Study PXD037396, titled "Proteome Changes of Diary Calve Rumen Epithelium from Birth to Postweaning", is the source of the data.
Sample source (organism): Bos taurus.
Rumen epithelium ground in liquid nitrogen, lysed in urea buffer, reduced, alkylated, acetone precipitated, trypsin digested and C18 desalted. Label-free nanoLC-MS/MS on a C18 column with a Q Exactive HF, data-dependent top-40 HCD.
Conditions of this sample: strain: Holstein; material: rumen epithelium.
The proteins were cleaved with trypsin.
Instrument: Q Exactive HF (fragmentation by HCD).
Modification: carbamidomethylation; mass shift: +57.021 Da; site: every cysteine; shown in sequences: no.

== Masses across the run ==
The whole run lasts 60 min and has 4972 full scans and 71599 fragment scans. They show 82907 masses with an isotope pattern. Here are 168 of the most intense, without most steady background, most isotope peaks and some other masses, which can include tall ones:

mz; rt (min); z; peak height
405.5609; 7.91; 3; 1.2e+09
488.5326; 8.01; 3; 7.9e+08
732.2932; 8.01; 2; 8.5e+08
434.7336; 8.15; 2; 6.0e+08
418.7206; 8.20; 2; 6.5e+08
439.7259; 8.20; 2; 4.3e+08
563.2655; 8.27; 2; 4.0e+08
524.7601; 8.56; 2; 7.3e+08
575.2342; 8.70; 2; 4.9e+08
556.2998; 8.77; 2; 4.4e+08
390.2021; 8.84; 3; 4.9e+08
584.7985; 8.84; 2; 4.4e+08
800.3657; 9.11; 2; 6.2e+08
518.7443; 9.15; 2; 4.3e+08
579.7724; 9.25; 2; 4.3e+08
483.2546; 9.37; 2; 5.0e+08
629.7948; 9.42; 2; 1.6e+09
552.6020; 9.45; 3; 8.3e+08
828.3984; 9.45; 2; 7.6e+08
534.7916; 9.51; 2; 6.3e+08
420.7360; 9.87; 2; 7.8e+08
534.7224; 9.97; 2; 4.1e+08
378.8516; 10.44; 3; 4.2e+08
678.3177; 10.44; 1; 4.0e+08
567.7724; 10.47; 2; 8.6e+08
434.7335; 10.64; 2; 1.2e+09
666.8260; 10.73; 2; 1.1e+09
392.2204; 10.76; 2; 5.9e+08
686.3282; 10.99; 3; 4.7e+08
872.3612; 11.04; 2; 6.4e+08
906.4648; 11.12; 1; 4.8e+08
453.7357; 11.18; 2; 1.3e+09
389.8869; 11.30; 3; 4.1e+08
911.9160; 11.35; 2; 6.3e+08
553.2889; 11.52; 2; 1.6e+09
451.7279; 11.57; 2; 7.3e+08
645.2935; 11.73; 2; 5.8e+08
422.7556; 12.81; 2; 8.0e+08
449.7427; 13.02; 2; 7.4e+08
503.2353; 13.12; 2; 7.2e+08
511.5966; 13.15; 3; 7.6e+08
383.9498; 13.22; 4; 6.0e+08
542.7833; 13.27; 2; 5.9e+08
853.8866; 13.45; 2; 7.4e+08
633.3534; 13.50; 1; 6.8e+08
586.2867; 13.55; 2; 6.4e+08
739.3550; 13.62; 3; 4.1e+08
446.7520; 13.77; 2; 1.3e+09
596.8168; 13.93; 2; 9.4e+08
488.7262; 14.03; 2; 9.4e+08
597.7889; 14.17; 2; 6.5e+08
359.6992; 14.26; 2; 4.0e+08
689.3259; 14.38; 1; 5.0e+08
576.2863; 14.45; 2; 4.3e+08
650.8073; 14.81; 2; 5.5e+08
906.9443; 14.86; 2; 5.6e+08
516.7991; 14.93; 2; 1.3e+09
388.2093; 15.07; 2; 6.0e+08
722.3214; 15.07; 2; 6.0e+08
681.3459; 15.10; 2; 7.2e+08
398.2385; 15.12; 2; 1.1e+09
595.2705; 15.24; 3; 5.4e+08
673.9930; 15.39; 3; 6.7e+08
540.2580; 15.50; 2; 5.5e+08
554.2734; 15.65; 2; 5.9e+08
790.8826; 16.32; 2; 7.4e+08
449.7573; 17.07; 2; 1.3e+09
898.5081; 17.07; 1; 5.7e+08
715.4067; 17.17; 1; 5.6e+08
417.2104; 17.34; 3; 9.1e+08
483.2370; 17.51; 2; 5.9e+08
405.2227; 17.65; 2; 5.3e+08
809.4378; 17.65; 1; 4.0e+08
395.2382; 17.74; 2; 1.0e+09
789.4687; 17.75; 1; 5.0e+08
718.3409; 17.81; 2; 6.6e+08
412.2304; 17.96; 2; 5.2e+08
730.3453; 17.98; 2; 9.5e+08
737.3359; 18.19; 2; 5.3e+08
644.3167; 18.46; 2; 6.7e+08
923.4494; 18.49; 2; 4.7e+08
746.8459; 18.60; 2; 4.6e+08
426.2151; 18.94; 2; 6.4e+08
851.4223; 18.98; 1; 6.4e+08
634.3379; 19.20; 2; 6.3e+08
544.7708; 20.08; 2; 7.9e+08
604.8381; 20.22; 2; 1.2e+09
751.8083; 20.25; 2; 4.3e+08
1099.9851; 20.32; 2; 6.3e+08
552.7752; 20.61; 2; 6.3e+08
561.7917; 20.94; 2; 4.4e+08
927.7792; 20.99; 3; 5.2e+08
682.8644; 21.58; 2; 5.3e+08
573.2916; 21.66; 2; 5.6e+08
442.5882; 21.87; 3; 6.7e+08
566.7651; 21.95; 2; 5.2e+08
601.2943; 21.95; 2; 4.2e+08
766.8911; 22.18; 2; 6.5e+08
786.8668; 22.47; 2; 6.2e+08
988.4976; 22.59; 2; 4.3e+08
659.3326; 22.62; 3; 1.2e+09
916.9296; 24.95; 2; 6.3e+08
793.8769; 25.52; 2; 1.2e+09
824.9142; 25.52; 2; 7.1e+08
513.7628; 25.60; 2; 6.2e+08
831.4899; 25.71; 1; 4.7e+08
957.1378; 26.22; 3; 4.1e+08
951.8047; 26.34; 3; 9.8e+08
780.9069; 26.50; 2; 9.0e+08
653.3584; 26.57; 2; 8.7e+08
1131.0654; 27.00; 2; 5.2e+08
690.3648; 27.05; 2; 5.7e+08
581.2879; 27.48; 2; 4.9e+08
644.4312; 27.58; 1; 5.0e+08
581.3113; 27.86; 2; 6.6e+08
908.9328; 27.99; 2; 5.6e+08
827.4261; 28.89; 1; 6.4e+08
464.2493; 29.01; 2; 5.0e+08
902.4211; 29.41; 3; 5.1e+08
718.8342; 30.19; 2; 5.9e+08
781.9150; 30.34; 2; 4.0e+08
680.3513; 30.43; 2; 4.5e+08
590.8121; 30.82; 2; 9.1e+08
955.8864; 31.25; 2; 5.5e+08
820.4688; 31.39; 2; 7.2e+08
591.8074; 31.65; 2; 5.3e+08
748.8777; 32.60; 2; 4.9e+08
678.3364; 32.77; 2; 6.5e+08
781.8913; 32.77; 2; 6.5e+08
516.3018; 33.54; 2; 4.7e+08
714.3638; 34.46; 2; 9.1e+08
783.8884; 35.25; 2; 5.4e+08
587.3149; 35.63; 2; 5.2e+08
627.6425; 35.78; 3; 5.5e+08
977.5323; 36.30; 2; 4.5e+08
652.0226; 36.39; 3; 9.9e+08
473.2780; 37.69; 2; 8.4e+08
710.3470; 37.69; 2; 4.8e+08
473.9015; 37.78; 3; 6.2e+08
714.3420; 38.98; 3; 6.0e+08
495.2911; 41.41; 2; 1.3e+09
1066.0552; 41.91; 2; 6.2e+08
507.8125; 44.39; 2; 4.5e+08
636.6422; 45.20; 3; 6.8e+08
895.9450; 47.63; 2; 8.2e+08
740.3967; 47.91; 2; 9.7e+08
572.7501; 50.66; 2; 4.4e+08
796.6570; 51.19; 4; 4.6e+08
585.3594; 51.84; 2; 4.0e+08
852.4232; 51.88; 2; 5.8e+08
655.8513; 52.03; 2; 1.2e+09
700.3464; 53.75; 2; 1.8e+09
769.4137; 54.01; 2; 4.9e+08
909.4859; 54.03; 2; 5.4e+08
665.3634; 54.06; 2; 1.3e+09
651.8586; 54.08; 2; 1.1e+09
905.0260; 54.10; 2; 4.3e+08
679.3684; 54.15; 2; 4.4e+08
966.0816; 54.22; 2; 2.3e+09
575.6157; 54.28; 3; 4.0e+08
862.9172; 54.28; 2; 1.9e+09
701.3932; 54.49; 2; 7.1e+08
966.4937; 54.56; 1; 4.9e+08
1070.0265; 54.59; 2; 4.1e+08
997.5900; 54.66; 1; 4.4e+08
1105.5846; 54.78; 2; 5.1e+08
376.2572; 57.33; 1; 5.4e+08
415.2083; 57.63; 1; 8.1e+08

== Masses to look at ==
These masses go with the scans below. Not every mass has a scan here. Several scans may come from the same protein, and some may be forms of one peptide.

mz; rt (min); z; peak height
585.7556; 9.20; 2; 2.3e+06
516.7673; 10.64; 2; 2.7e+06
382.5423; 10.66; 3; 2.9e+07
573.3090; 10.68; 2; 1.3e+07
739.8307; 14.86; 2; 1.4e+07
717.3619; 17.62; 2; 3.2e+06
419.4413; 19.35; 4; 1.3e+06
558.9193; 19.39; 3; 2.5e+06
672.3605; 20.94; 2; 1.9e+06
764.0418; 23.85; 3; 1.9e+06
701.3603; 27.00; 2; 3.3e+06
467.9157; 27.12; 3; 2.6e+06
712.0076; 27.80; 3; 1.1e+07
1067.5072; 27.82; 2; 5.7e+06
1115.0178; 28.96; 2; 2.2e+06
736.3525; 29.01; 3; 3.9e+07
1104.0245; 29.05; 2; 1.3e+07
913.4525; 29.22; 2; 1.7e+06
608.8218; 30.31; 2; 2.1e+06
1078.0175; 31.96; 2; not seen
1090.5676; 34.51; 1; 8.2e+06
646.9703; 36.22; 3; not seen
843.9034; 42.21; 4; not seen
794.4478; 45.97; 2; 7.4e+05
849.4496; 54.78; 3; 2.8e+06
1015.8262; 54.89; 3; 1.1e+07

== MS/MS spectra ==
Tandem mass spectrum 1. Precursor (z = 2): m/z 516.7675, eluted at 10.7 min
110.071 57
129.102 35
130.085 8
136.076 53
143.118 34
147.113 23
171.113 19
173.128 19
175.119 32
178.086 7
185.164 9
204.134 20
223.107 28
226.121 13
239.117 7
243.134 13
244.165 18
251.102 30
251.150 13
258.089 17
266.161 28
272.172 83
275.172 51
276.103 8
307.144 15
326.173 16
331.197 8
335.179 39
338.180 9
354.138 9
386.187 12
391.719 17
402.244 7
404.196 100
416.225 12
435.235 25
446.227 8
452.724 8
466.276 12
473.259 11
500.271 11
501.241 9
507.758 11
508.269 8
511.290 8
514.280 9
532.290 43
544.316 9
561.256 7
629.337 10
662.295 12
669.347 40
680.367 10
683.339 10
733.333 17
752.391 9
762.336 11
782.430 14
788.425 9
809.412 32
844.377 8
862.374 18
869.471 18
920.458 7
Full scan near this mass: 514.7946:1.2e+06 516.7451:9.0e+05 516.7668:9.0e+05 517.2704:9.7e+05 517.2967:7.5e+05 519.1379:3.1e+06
Assigned peaks: y1+ +K (147.113) | y2+ +C (307.144) | y3+ +P (404.196) | y4+ +K (532.290) | y5+ +H (669.347) | y5++ (335.179) | y6+ +I (782.430) | y6++ (391.719) | y7+ +S (869.471) | y7++ (435.235) | b2+ +YS (251.102) | b4+ +IH (501.241) | b5+ +K (629.337) | y1-H2O+ (129.102) | y1-NH3+ (130.085) | y3-H2O+ (386.187) | y4-H2O+ (514.280) | a2+ (223.107) | precursor-H2O++ (507.758) | internal IH (251.150) | internal PC (258.089) | internal HK (266.161) | internal SIH (338.180) | internal SIHK (466.276) | Imm-H (110.071) | Imm-Y (136.076)
Possible identities: {"YSIHKPCK": "confident, 99%"}

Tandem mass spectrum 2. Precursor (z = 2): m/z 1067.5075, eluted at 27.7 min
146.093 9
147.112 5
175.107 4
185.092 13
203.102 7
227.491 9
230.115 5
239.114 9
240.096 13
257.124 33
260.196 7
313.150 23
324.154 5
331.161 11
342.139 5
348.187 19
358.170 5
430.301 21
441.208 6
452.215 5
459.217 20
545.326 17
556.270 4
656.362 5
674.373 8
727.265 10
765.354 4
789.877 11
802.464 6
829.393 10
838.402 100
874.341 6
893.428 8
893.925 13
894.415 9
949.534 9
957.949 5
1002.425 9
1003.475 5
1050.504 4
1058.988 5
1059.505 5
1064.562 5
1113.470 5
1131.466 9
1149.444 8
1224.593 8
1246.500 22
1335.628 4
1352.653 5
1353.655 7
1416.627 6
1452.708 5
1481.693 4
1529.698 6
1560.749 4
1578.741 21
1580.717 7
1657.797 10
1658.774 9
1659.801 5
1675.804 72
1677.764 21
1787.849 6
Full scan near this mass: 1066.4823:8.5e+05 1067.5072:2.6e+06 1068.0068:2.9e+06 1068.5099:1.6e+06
Assigned peaks: y1+ +K (147.112) | y2+ +L (260.196) | y4+ +GL (430.301) | y5+ +N(+0.98) (545.326) | y6+ +E (674.373) | y7+ +K (802.464) | y8+ +F (949.534) | y9+ +D (1064.562) | y10+ +C (1224.593) | y11+ +Q (1352.653) | y12+ +E (1481.693) | y13+ +P (1578.741) | y13++ (789.877) | y14+ +P (1675.804) | y14++ (838.402) | b2+ +TT (203.102) | b3+ +Q (331.161) | b4+ +Q (459.217) | b5+ +P (556.270) | y6-H2O+ (656.362) | y11-NH3+ (1335.628) | y13-H2O+ (1560.749) | y14-H2O+ (1657.797) | y14-NH3+ (1658.774) | y14-H2O++ (829.393) | y15-H2O++ (893.428) | y15-NH3++ (893.925) | y16-NH3++ (957.949) | b2-H2O+ (185.092) | b3-H2O+ (313.150) | b4-H2O+ (441.208) | a2+ (175.107) | precursor-NH3++ (1058.988) | internal TQ (230.115) | internal QQ (257.124) | internal PPE (324.154) | internal TQQ (358.170) | internal QPPE (452.215) | internal PPEQCD (727.265) | y11+ iso1 (1353.655)
Possible identities: {"TTQQPPEQCDFKEN(+0.98)GLLK": "confident, 99%"}

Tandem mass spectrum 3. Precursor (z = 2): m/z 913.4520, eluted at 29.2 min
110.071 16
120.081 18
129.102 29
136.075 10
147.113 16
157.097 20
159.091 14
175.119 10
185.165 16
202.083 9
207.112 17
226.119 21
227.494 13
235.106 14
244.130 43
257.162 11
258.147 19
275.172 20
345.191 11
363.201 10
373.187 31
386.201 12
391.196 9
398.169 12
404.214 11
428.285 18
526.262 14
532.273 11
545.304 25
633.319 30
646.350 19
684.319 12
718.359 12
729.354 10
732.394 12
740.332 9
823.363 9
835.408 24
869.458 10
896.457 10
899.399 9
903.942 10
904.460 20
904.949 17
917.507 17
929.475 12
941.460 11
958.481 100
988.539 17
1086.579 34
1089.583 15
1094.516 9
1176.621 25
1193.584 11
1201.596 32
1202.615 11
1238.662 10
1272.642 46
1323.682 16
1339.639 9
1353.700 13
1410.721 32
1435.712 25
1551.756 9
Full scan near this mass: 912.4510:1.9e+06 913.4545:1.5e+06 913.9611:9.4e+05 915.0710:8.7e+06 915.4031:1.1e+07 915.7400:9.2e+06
Assigned peaks: y1+ +K (147.113) | y2+ +Q (275.172) | y3+ +E (404.214) | y4+ +Q (532.273) | y5+ +T (633.319) | y6+ +V (732.394) | y8+ +PE (958.481) | y9+ +K (1086.579) | y10+ +D (1201.596) | y11+ +A (1272.642) | y12+ +Y (1435.712) | y12++ (718.359) | y14++ +SF (835.408) | b2+ +GV (157.097) | b3+ +S (244.130) | b4+ +F (391.196) | b7+ +YAD (740.332) | b10+ +KPE (1094.516) | b11+ +V (1193.584) | y2-H2O+ (257.162) | y2-NH3+ (258.147) | y3-H2O+ (386.201) | y8-NH3+ (941.460) | b3-H2O+ (226.119) | b4-H2O+ (373.187) | a2+ (129.102) | a4+ (363.201) | precursor-NH3++ (904.949) | internal SF-CO (207.112) | internal SF (235.106) | internal SFY (398.169) | internal PEVTQE (684.319) | Imm-F (120.081) | Imm-Y (136.075)
Possible identities: {"GVSFYADKPEVTQEQK": "confident, 99%"}

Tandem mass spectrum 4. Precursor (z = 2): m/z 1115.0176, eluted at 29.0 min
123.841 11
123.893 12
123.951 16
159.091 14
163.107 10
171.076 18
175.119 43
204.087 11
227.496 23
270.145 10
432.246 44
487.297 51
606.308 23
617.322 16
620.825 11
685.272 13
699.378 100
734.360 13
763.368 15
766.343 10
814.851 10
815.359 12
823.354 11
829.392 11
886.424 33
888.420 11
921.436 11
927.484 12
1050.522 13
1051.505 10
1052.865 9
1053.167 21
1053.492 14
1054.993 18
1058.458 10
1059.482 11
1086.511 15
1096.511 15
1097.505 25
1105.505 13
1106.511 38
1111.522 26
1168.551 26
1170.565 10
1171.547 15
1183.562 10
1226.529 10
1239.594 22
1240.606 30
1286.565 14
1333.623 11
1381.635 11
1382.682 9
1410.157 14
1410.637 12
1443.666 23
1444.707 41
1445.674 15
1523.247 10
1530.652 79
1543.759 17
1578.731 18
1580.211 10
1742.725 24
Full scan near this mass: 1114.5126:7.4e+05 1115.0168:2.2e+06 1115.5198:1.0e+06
Assigned peaks: nothing assigned
Possible identities: not identified

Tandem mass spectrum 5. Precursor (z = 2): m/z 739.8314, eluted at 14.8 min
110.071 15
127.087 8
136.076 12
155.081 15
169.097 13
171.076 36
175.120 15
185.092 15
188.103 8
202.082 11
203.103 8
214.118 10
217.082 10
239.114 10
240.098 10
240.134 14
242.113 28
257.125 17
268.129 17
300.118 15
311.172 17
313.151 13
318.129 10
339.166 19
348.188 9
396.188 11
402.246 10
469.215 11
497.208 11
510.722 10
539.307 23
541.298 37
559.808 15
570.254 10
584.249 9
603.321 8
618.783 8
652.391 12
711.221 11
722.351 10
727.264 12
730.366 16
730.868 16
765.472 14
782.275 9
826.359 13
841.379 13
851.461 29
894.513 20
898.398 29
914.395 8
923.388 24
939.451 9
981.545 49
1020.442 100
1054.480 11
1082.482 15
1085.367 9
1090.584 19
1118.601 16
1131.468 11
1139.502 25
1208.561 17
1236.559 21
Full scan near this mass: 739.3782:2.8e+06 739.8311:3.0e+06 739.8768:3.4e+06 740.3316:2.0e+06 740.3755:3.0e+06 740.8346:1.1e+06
Relative to scan 2, this peptide measures about 655.35 Da lighter. Recurring here: that scan's b2+. Moved by the same mass, divided by the ion's charge: scan 2's y13+ to 923.388 (y7+ here), y14+ to 1020.442 (y8+ here), y14++ to 510.722 (y8++ here).
Assigned peaks: y7+ (923.388) | y8+ +P (1020.442) | y8++ (510.722) | b2+ +TT (203.103) | y9-NH3+ (1131.468) | b2-H2O+ (185.092) | b3-H2O+ (313.151)
Possible identities: {"TTQQPPEQCDFK": "fairly confident, 90%"}

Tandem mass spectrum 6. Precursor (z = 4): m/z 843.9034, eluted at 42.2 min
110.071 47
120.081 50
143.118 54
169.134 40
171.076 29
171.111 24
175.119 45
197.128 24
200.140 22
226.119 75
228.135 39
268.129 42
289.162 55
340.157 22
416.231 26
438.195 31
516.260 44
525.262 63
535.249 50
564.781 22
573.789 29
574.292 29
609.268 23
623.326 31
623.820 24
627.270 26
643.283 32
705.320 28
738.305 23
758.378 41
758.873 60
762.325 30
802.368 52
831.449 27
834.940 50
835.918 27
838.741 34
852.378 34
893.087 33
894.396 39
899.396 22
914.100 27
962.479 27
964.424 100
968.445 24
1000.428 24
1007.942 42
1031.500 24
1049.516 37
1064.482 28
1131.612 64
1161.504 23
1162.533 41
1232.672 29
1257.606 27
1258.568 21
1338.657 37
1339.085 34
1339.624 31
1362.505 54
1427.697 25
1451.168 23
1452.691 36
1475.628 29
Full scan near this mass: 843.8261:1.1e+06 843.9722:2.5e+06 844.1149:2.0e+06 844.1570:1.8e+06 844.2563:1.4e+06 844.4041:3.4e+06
Assigned peaks: y1+ +R (175.119) | y6+ (762.325) | y7+ +H (899.396) | y8+ +T (1000.428) | y11+ +SCD (1362.505) | y12+ +L (1475.628) | y12++ (738.305) | y16++ (964.424) | y16+++ (643.283) | y17++ +S (1007.942) | y18++ +L (1064.482) | y20++ +PV (1162.533) | b8+ (831.449) | b8++ (416.231) | b9+ +M (962.479) | b10+ +S (1049.516) | b10++ (525.262) | b11++ +P (573.789) | b12++ +V (623.326) | b10-H2O+ (1031.500) | b10-H2O++ (516.260) | b11-H2O++ (564.781) | Imm-H (110.071) | b11++ iso1 (574.292)
Possible identities: {"VSIHSLGHMSPVLSPQNLLSCDTHNQQGCR": "fairly confident, 90%"}

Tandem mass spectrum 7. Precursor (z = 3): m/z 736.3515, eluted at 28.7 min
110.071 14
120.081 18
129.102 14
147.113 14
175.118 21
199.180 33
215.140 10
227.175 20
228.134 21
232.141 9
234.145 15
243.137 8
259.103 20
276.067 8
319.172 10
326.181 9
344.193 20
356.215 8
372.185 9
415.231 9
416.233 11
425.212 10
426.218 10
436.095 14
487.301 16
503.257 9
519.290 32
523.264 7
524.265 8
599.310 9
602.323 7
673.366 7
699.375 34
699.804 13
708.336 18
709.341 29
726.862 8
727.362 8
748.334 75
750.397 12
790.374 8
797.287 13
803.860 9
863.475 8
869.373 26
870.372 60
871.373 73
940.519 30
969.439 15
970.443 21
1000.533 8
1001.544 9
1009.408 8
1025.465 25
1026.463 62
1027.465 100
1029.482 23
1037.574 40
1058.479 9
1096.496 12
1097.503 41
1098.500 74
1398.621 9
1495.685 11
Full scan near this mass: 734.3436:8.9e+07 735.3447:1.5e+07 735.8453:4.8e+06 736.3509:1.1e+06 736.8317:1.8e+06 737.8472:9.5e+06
Assigned peaks: y1+ +R (175.118) | y4+ +SPK (487.301) | y5+ +D (602.323) | y6+ +P (699.375) | y9+ +DED (1058.479) | y12+ +PQD (1398.621) | y12++ (699.804) | y13+ +P (1495.685) | y13++ (748.334) | b2+ +LL (227.175) | b3+ +E (356.215) | y14-NH3++ (803.860) | a2+ (199.180)
Possible identities: {"LLELDQPPQDDEDPDSPKR": "confident, 99%"}

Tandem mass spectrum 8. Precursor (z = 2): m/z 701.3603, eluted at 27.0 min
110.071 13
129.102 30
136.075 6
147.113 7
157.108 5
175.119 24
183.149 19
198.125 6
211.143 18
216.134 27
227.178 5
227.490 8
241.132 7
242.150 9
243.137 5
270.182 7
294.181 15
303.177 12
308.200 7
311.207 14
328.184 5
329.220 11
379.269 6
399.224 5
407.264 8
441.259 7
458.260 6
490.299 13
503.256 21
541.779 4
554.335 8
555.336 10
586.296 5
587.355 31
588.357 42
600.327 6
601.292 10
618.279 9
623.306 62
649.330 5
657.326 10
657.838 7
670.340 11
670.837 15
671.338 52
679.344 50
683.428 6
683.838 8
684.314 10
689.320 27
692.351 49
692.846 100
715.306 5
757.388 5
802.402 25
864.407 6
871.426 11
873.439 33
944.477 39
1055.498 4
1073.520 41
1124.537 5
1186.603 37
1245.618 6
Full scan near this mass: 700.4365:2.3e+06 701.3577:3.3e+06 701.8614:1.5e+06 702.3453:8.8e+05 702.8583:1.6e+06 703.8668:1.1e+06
Assigned peaks: y1+ +R (175.119) | y2+ +Q (303.177) | y4+ +AE (503.256) | y5+ +D (618.279) | y6+ +A (689.320) | y7+ +I (802.402) | y8+ +A (873.439) | y9+ +A (944.477) | y10+ +E (1073.520) | y11+ +L (1186.603) | b2+ +SK (216.134) | b3+ +L (329.220) | b4+ +E (458.260) | y1-H2O+ (157.108) | b2-H2O+ (198.125) | b3-H2O+ (311.207)
Possible identities: {"SKLEAAIADAEQR": "fairly confident, 90%"}

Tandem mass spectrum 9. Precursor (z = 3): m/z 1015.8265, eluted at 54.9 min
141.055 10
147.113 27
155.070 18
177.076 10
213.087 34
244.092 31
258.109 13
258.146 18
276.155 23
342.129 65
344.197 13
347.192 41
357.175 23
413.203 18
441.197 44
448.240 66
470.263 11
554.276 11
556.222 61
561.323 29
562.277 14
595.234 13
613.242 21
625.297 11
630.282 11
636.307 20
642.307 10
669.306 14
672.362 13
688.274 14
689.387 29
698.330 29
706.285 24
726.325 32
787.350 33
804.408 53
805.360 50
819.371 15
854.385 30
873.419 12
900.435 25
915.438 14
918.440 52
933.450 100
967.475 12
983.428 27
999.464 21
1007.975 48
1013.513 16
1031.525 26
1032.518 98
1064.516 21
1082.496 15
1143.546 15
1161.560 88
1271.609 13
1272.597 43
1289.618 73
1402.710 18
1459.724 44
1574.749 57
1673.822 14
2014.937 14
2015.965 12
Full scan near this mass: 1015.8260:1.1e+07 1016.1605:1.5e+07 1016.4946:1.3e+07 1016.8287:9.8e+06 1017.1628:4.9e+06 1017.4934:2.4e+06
Assigned peaks: y1+ +K (147.113) | y2+ +E (276.155) | y3+ +A (347.192) | y4+ +T (448.240) | y5+ +L (561.323) | y6+ +Q (689.387) | y7+ +D (804.408) | y8+ +E (933.450) | y9+ +V (1032.518) | y10+ +E (1161.560) | y11+ +Q (1289.618) | y12+ +L (1402.710) | y13+ +G (1459.724) | y14+ +D (1574.749) | y15+ +V (1673.822) | y18+ +PDE (2014.937) | y18++ (1007.975) | y19++ +L (1064.516) | b3+ +GGE (244.092) | b4+ +L (357.175) | b7+ +SMM (706.285) | b8+ +V (805.360) | b9+ +L (918.440) | b10+ +L (1031.525) | y2-H2O+ (258.146) | y6-NH3+ (672.362) | y8-H2O+ (915.438) | y10-H2O+ (1143.546) | y11-H2O+ (1271.609) | y11-NH3+ (1272.597) | y11-H2O++ (636.307) | y18-NH3++ (999.464) | b7-H2O+ (688.274) | b8-H2O+ (787.350) | b9-H2O+ (900.435) | b10-H2O+ (1013.513) | internal PD (213.087) | internal QE (258.109) | internal PDE (342.129) | internal MVL (344.197) | internal PDEV (441.197) | internal LQEV (470.263) | internal PDEVD (556.222) | internal PDEVDG (613.242)
Possible identities: {"GGELSMMVLLPDEVDGLQEVEDQLTAEK": "confident, 99%"}

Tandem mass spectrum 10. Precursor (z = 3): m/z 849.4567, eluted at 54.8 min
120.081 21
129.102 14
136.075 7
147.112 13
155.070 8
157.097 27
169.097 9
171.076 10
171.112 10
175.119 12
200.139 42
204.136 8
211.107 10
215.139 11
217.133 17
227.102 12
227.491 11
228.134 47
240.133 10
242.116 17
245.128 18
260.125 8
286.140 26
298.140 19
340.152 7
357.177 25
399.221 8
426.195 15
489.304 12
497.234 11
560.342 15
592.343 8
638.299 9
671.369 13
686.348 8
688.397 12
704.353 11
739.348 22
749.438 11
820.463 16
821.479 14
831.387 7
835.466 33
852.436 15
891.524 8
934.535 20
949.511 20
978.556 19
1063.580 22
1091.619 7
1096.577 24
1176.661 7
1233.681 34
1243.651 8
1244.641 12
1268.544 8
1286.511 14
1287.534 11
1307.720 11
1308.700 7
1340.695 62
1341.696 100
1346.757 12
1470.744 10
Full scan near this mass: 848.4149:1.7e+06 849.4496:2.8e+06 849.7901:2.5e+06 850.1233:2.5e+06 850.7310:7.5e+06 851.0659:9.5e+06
Assigned peaks: y1+ +K (147.112) | y5+ (489.304) | y6+ +A (560.342) | y7+ +Q (688.397) | y8+ +F (835.466) | y9+ +V (934.535) | y10+ +E (1063.580) | y11+ +L (1176.661) | y12+ +G (1233.681) | y13+ +L (1346.757) | b2+ +GV (157.097) | b3+ +E (286.140) | b4+ +I (399.221) | b7+ +TGF (704.353) | y7-NH3+ (671.369) | b7-H2O+ (686.348) | a2+ (129.102) | internal PEA (298.140) | internal PEAQ (426.195) | internal PEAQA (497.234) | Imm-F (120.081)
Possible identities: {"GVEITGFPEAQALGLEVFQAGTALK": "confident, 99%"}
Looks chimeric with: NLEPFFEAYINALR (2+, m/z 848.94): y1+ (175.119) | b2+ (228.134) | b3+ (357.177) | y7+ (820.463) | y8+ (949.511) | y9+ (1096.577) | y10+ (1243.651) | y11+ (1340.695)

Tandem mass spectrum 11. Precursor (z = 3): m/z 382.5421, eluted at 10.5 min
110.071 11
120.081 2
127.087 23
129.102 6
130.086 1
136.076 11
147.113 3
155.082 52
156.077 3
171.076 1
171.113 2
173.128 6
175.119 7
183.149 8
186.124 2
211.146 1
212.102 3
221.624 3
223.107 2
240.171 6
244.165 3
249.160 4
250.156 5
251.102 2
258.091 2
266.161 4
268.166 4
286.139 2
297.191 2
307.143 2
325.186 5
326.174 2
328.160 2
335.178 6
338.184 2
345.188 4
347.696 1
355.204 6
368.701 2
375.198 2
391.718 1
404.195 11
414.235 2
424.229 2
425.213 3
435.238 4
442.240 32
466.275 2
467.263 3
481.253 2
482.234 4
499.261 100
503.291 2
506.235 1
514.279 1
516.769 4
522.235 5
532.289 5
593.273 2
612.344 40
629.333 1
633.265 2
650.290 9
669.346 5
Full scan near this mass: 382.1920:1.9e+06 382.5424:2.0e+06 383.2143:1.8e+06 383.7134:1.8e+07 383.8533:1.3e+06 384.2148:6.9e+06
Relative to scan 1, the neutral mass is about 113.08 Da heavier. The two peak together, so the shorter may have broken off the longer in the ion source. Shared peaks include that scan's y1+, y2+, y3+, y4+, y5+, y5++, y6++ and y7++.
Assigned peaks: y1+ +K (147.113) | y2+ +C (307.143) | y3+ +P (404.195) | y4+ +K (532.289) | y5+ +H (669.346) | y5++ (335.178) | y6++ +I (391.718) | y7++ +S (435.238) | y8++ +Y (516.769) | y1-H2O+ (129.102) | y1-NH3+ (130.086) | y4-H2O+ (514.279) | a2+ (249.160) | Imm-H (110.071) | Imm-Y (136.076)
Possible identities: {"LYSIHKPCK": "fairly confident, 90%"}

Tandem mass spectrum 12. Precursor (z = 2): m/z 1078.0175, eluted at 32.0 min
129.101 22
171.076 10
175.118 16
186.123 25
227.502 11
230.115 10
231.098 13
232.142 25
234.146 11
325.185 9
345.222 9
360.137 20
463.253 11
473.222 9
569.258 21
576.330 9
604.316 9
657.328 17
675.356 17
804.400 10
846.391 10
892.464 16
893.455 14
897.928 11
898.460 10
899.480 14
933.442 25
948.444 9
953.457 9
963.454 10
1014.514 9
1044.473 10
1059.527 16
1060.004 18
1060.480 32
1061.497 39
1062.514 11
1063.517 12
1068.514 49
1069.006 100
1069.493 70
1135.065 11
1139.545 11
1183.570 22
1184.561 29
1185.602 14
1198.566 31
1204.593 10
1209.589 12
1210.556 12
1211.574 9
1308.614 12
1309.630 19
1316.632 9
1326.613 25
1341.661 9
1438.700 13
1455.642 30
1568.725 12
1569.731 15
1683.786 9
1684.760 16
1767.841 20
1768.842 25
Assigned peaks: y1+ +R (175.118) | y2+ +G (232.142) | y3+ +I (345.222) | y5+ +CV (604.316) | y6+ +A (675.356) | y7+ +E (804.400) | y8+ +E (933.442) | y9+ +Q (1061.497) | y10+ +H (1198.566) | y11+ +Q (1326.613) | y12+ +E (1455.642) | y13+ +I (1568.725) | y14+ +D (1683.786) | b2+ +QT (230.115) | y9-NH3+ (1044.473) | y11-H2O+ (1308.614) | b3-H2O+ (325.185) | b5-NH3+ (569.258) | precursor-H2O++ (1068.514) | precursor-NH3++ (1069.006) | y13+ iso1 (1569.731)
Possible identities: {"QTLQDIEQHQEEACVIGR isolated at M+1": "fairly confident, 95%"}

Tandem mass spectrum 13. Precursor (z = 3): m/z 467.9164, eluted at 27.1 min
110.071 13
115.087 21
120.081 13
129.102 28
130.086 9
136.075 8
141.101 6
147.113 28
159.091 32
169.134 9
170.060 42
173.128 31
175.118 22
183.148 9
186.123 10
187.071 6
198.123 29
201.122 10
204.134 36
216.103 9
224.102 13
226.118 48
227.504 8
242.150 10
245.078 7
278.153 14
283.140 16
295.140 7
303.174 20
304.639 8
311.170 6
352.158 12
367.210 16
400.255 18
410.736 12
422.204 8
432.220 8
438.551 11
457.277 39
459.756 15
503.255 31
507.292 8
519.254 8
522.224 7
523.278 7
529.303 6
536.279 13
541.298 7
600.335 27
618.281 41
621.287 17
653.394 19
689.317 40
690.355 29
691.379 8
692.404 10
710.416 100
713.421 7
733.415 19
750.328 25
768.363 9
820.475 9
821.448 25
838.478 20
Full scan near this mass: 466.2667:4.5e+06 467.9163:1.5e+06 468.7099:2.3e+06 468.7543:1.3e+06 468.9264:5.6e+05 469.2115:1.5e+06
The same neutral mass as scan 8, at another charge and at about the same time. Shared peaks include scan 8's y1+, y2+, y4+, y5+ and y6+.
Assigned peaks: y1+ +R (175.118) | y2+ +Q (303.174) | y3+ +E (432.220) | y4+ +A (503.255) | y5+ +D (618.281) | y6+ +A (689.317) | b5+ (529.303) | b6+ +A (600.335) | b7+ +I (713.421) | b2-H2O+ (198.123)
Possible identities: {"SKLEAAIADAEQR": "confident, 99%"}

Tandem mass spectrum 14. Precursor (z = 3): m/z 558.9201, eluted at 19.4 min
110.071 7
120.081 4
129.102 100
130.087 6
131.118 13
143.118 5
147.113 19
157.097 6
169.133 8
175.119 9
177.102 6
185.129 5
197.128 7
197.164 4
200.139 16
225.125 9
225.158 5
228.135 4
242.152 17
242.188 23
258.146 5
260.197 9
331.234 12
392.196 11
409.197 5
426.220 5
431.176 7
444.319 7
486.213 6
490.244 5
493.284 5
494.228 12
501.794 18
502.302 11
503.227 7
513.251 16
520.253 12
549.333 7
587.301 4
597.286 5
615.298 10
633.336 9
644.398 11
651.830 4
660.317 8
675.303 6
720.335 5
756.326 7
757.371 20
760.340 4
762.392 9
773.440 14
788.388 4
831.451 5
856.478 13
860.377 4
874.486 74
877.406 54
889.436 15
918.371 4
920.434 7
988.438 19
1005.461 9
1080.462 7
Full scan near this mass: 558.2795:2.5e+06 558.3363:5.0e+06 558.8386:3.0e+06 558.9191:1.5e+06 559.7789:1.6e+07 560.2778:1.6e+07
Assigned peaks: y1+ +R (175.119) | y4+ +GHG (426.220) | y5+ +S (513.251) | y6+ +F (660.317) | y7+ +P (757.371) | y8+ +Y (920.434) | y9+ +C (1080.462) | b2+ +GV (157.097) | b8+ (918.371) | y4-NH3+ (409.197) | a2+ (129.102) | Imm-H (110.071) | Imm-F (120.081)
Possible identities: {"GVVSDHCYPFSGHGR": "confident, 99%"}
Looks chimeric with: LKTEAEIALK (2+, m/z 558.34): y1+ (147.113) | y2+ (260.197) | y3+ (331.234) | y4+ (444.319) | y6+ (644.398) | y7+ (773.440) | b8+ (856.478) | y8+ (874.486)

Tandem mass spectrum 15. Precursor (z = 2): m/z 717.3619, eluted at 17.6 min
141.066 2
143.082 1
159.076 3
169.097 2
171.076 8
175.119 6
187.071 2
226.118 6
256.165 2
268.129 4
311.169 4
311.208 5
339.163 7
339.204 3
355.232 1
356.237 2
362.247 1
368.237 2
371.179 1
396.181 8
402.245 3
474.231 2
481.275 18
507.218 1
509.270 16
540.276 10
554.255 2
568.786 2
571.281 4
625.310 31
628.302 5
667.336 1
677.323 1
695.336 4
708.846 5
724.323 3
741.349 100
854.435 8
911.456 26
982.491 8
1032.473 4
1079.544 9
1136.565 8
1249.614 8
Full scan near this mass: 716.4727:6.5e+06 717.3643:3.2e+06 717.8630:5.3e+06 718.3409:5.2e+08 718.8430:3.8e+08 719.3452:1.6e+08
Assigned peaks: y1+ +R (175.119) | y3+ +QV (402.245) | b9+ (1032.473) | precursor-NH3++ (708.846)
Possible identities: {"RCEGTVTLDQVR": "tentative, 60%", "something else": "tentative, 40%"}

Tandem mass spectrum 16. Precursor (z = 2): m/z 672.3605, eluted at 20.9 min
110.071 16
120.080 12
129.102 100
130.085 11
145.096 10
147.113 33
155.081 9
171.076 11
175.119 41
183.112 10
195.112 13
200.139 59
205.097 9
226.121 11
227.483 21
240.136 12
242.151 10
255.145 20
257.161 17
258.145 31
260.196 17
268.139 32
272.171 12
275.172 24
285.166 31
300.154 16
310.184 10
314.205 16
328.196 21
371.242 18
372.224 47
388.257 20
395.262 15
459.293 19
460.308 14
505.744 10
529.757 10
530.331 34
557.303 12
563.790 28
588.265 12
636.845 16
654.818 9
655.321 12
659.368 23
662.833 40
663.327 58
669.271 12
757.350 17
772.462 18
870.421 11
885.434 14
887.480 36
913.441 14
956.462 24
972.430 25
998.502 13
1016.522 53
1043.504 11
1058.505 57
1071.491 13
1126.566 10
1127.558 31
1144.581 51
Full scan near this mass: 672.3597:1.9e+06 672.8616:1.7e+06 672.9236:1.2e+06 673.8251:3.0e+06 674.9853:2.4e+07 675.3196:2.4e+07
Assigned peaks: y1+ +K (147.113) | y2+ +Q (275.172) | y3+ +L (388.257) | y4+ +A (459.293) | y5+ +A (530.331) | y6+ +E (659.368) | y7+ +L (772.462) | y8+ +D (887.480) | y9+ +E (1016.522) | y10+ +Q (1144.581) | y11++ +K (636.845) | b2+ +AK (200.139) | b3+ +Q (328.196) | b8+ (885.434) | b9+ +A (956.462) | y1-H2O+ (129.102) | y1-NH3+ (130.085) | y2-H2O+ (257.161) | y2-NH3+ (258.145) | y9-H2O+ (998.502) | y10-H2O+ (1126.566) | y10-NH3+ (1127.558) | y10-H2O++ (563.790) | b2-NH3+ (183.112) | b3-H2O+ (310.184) | internal LQ (242.151)
Possible identities: {"AKQEDLEAALQK": "confident, 99%"}

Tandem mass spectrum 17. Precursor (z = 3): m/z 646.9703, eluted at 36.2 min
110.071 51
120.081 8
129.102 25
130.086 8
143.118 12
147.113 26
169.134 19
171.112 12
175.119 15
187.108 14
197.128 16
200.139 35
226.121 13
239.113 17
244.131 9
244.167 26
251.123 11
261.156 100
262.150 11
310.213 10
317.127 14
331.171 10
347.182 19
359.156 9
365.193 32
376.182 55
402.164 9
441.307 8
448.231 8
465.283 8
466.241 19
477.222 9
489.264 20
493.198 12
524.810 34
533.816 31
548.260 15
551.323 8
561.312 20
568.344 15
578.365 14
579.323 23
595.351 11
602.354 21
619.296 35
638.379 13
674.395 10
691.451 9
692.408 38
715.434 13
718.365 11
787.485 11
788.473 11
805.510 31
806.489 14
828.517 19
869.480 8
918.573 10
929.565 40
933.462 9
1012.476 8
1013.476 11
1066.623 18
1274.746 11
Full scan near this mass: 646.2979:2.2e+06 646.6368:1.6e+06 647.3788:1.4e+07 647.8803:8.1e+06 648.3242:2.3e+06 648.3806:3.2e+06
Assigned peaks: y1+ +R (175.119) | y4+ +ACA (477.222) | y4++ (239.113) | y5+ +A (548.260) | y6+ +A (619.296) | y7+ +V (718.365) | y9+ +QS (933.462) | b3+ +CGV (317.127)
Possible identities: {"CGVLASSGLCQSVAAACAR isolated at M+1": "fairly confident, 90%"}

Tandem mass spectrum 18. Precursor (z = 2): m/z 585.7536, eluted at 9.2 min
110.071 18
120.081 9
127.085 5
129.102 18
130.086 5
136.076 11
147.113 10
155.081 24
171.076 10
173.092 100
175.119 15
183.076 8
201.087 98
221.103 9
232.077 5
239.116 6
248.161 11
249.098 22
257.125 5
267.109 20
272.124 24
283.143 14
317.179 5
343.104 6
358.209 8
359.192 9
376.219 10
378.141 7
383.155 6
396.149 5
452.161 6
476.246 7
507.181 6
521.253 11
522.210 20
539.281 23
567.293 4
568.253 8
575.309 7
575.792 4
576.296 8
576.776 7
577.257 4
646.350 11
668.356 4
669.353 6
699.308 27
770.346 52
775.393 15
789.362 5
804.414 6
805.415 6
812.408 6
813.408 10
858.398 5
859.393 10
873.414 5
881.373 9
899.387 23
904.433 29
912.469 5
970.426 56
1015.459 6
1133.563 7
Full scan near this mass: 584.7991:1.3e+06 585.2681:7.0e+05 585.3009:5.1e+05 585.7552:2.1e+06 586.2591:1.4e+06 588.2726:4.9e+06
Assigned peaks: y1+ +K (147.113) | y2+ +T (248.161) | y3+ +Q (376.219) | y4+ +Y (539.281) | y5+ +C (699.308) | y6+ +A (770.346) | y7+ +E (899.387) | y8+ +A (970.426) | b2+ +AE (201.087) | b3+ +A (272.124) | y1-H2O+ (129.102) | y1-NH3+ (130.086) | y3-H2O+ (358.209) | y3-NH3+ (359.192) | y7-H2O+ (881.373) | b2-H2O+ (183.076) | b4-H2O+ (383.155) | a2+ (173.092) | internal CYQ (452.161) | Imm-Y (136.076)
Possible identities: {"AEAEACYQTK": "fairly confident, 90%"}

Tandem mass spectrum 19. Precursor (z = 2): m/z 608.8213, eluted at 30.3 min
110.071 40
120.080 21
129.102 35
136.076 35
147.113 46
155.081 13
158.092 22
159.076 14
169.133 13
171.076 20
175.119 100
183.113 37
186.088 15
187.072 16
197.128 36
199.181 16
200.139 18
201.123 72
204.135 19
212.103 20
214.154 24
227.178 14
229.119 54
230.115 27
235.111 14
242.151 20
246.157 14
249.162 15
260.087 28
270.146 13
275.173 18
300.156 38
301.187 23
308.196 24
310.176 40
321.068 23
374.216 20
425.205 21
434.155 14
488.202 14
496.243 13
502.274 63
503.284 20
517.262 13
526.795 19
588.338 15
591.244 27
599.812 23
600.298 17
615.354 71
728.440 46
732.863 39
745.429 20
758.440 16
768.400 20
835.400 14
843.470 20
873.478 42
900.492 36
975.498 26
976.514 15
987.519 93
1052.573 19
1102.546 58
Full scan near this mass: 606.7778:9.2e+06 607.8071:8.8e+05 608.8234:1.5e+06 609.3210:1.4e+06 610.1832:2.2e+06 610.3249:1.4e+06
Assigned peaks: y1+ +K (147.113) | y2+ +G (204.135) | y3+ +A (275.173) | y6+ +ALE (588.338) | y8+ +GL (758.440) | y10+ +GC (975.498) | b2+ +QL (242.151) | y1-H2O+ (129.102) | a2+ (214.154)
Possible identities: {"QLGCGLALEAGK": "fairly confident, 90%"}
Looks chimeric with: LDSGDLLQQAR (2+, m/z 608.32): y1+ (175.119) | b2+ (229.119) | y2+ (246.157) | y3+ (374.216) | b5+ (488.202) | y4+ (502.274) | y6+ (728.440) | y7+ (843.470) | y8+ (900.492) | y9+ (987.519) | y10+ (1102.546)

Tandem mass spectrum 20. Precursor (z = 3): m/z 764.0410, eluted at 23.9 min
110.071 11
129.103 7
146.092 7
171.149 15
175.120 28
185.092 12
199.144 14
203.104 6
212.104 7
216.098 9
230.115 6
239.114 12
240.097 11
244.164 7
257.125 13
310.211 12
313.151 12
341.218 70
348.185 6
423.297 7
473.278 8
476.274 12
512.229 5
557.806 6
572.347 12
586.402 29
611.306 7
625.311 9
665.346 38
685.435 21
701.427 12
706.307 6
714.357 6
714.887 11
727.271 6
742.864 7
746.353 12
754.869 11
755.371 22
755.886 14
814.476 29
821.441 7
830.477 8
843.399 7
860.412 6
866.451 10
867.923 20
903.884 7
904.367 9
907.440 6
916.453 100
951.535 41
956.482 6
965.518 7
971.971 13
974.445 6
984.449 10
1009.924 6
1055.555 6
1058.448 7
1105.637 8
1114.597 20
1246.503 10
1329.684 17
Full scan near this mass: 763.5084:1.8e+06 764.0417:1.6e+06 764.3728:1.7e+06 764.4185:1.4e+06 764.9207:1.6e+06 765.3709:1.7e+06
Relative to scan 2, this peptide measures about 156.10 Da heavier. The peaks in common include scan 2's b2+. Moved by the same mass, divided by the ion's charge: scan 2's y4+ to 586.402 (y5+ here), y5+ to 701.427 (y6+ here), y6+ to 830.477 (y7+ here), y8+ to 1105.637 (y9+ here), y13++ to 867.923 (y14++ here).
Assigned peaks: y1+ +R (175.120) | y5+ (586.402) | y6+ +N(+0.98) (701.427) | y7+ +E (830.477) | y9+ +FK (1105.637) | y12++ +QCD (754.869) | y14++ +PE (867.923) | y15++ +P (916.453) | b2+ +TT (203.104) | y12-NH3++ (746.353) | y15-H2O++ (907.440) | y16-NH3++ (971.971) | b2-H2O+ (185.092) | b3-H2O+ (313.151) | internal PPEQCD (727.271)
Possible identities: {"TTQQPPEQCDFKEN(+0.98)GLLKR": "confident, 99%"}

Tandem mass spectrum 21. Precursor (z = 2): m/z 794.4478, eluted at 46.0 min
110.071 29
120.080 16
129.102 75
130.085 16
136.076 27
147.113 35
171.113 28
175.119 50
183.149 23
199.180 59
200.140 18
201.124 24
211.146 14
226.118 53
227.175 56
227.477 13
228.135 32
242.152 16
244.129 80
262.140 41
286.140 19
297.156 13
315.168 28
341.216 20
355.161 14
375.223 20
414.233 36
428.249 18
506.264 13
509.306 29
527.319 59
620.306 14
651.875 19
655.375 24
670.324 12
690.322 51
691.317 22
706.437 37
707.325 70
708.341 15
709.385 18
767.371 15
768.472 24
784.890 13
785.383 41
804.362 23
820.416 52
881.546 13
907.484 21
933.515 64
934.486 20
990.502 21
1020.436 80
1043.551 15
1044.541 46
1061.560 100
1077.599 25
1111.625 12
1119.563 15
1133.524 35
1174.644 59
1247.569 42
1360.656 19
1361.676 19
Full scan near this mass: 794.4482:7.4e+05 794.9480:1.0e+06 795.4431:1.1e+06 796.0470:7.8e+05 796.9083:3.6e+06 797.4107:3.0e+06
Assigned peaks: y1+ +K (147.113) | y2+ +D (262.140) | y3+ +L (375.223) | y4+ +M (506.264) | y5+ +N (620.306) | y7+ +IS (820.416) | y8+ +L (933.515) | y9+ +Q (1061.560) | y10+ +I (1174.644) | y11++ +K (651.875) | y12++ +D (709.385) | b2+ +VA (171.113) | b3+ +D (286.140) | b4+ +K (414.233) | b5+ +I (527.319) | b6+ +Q (655.375) | b7+ +L (768.472) | b8+ +I (881.546) | y1-H2O+ (129.102) | y1-NH3+ (130.085) | y2-H2O+ (244.129) | y6-NH3+ (690.322) | y9-H2O+ (1043.551) | y9-NH3+ (1044.541) | b5-H2O+ (509.306) | internal IS (201.124) | internal IQ (242.152) | internal ADK (315.168) | internal ADKI (428.249)
Possible identities: {"VADKIQLISNMLDK": "fairly confident, 90%"}
Looks chimeric with: LLLNLSENPAMTDR (2+, m/z 793.91): y1+ (175.119) | b2+ (227.175) | y7+ (804.362) | y9+ (1020.436) | y10+ (1133.524) | y11+ (1247.569) | y12+ (1360.656)

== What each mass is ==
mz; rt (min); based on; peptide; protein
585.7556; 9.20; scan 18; AEAEACYQTK; KRT7 (or a close relative)
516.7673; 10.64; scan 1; YSIHKPCK; MFAP2
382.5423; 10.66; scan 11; LYSIHKPCK; MFAP2
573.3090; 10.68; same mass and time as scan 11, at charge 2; LYSIHKPCK; MFAP2
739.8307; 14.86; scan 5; TTQQPPEQCDFK; CATHL1
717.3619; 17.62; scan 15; RCEGTVTLDQVR (uncertain); CATHL1, if the peptide is right
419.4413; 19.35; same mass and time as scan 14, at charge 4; GVVSDHCYPFSGHGR; TINAGL1
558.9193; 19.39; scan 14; GVVSDHCYPFSGHGR; TINAGL1
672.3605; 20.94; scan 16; AKQEDLEAALQK; KRT7 (or a close relative)
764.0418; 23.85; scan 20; TTQQPPEQCDFKEN(+0.98)GLLKR; CATHL1
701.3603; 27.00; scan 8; SKLEAAIADAEQR; KRT7 (or a close relative)
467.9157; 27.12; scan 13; SKLEAAIADAEQR; KRT7 (or a close relative)
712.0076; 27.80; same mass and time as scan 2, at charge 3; TTQQPPEQCDFKEN(+0.98)GLLK; CATHL1
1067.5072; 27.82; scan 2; TTQQPPEQCDFKEN(+0.98)GLLK; CATHL1
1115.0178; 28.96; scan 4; not assigned; -
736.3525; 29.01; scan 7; LLELDQPPQDDEDPDSPKR; CATHL1
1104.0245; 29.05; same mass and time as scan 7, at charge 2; LLELDQPPQDDEDPDSPKR; CATHL1
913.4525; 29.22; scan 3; GVSFYADKPEVTQEQK; ORM1
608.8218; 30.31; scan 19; QLGCGLALEAGK; CD163
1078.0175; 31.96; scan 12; QTLQDIEQHQEEACVIGR isolated at M+1; GART
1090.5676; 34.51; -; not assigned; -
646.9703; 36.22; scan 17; CGVLASSGLCQSVAAACAR isolated at M+1; MFAP2
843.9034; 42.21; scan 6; VSIHSLGHMSPVLSPQNLLSCDTHNQQGCR; TINAGL1
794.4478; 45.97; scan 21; VADKIQLISNMLDK; PGK1
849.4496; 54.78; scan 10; GVEITGFPEAQALGLEVFQAGTALK; GART
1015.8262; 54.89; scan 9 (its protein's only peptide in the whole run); GGELSMMVLLPDEVDGLQEVEDQLTAEK; LOC511106 protein (A8E4Q3) (rests on one peptide)

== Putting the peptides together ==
- Scans 1, 11 and 17: 3 peptides of Microfibril associated protein 2 (MFAP2, A0ABI0P6J0). These scans cover residues 107-115 and 160-178 of its 183 residues.
- Scans 2, 5, 7 and 20: 4 peptides of Cathelicidin-1 (CATHL1, P22226). These scans cover residues 57-75 and 88-106 of its 155 residues. Scan 15 may belong here too.
- Scans 6 and 14: 2 peptides of Tubulointerstitial nephritis antigen like 1 (TINAGL1, E1B9H1). These scans cover residues 425-454 and 469-483 of its 650 residues.
- Scans 8, 13, 16 and 18: 3 peptides of Keratin, type II cytoskeletal 7 (KRT7, Q29S21). These scans cover residues 278-287, 331-343 and 353-364 of its 466 residues.
- Scans 10 and 12: 2 peptides of Trifunctional purine biosynthetic protein adenosine-3 (GART, Q59A32). These scans cover residues 351-375 and 748-765 of its 1010 residues.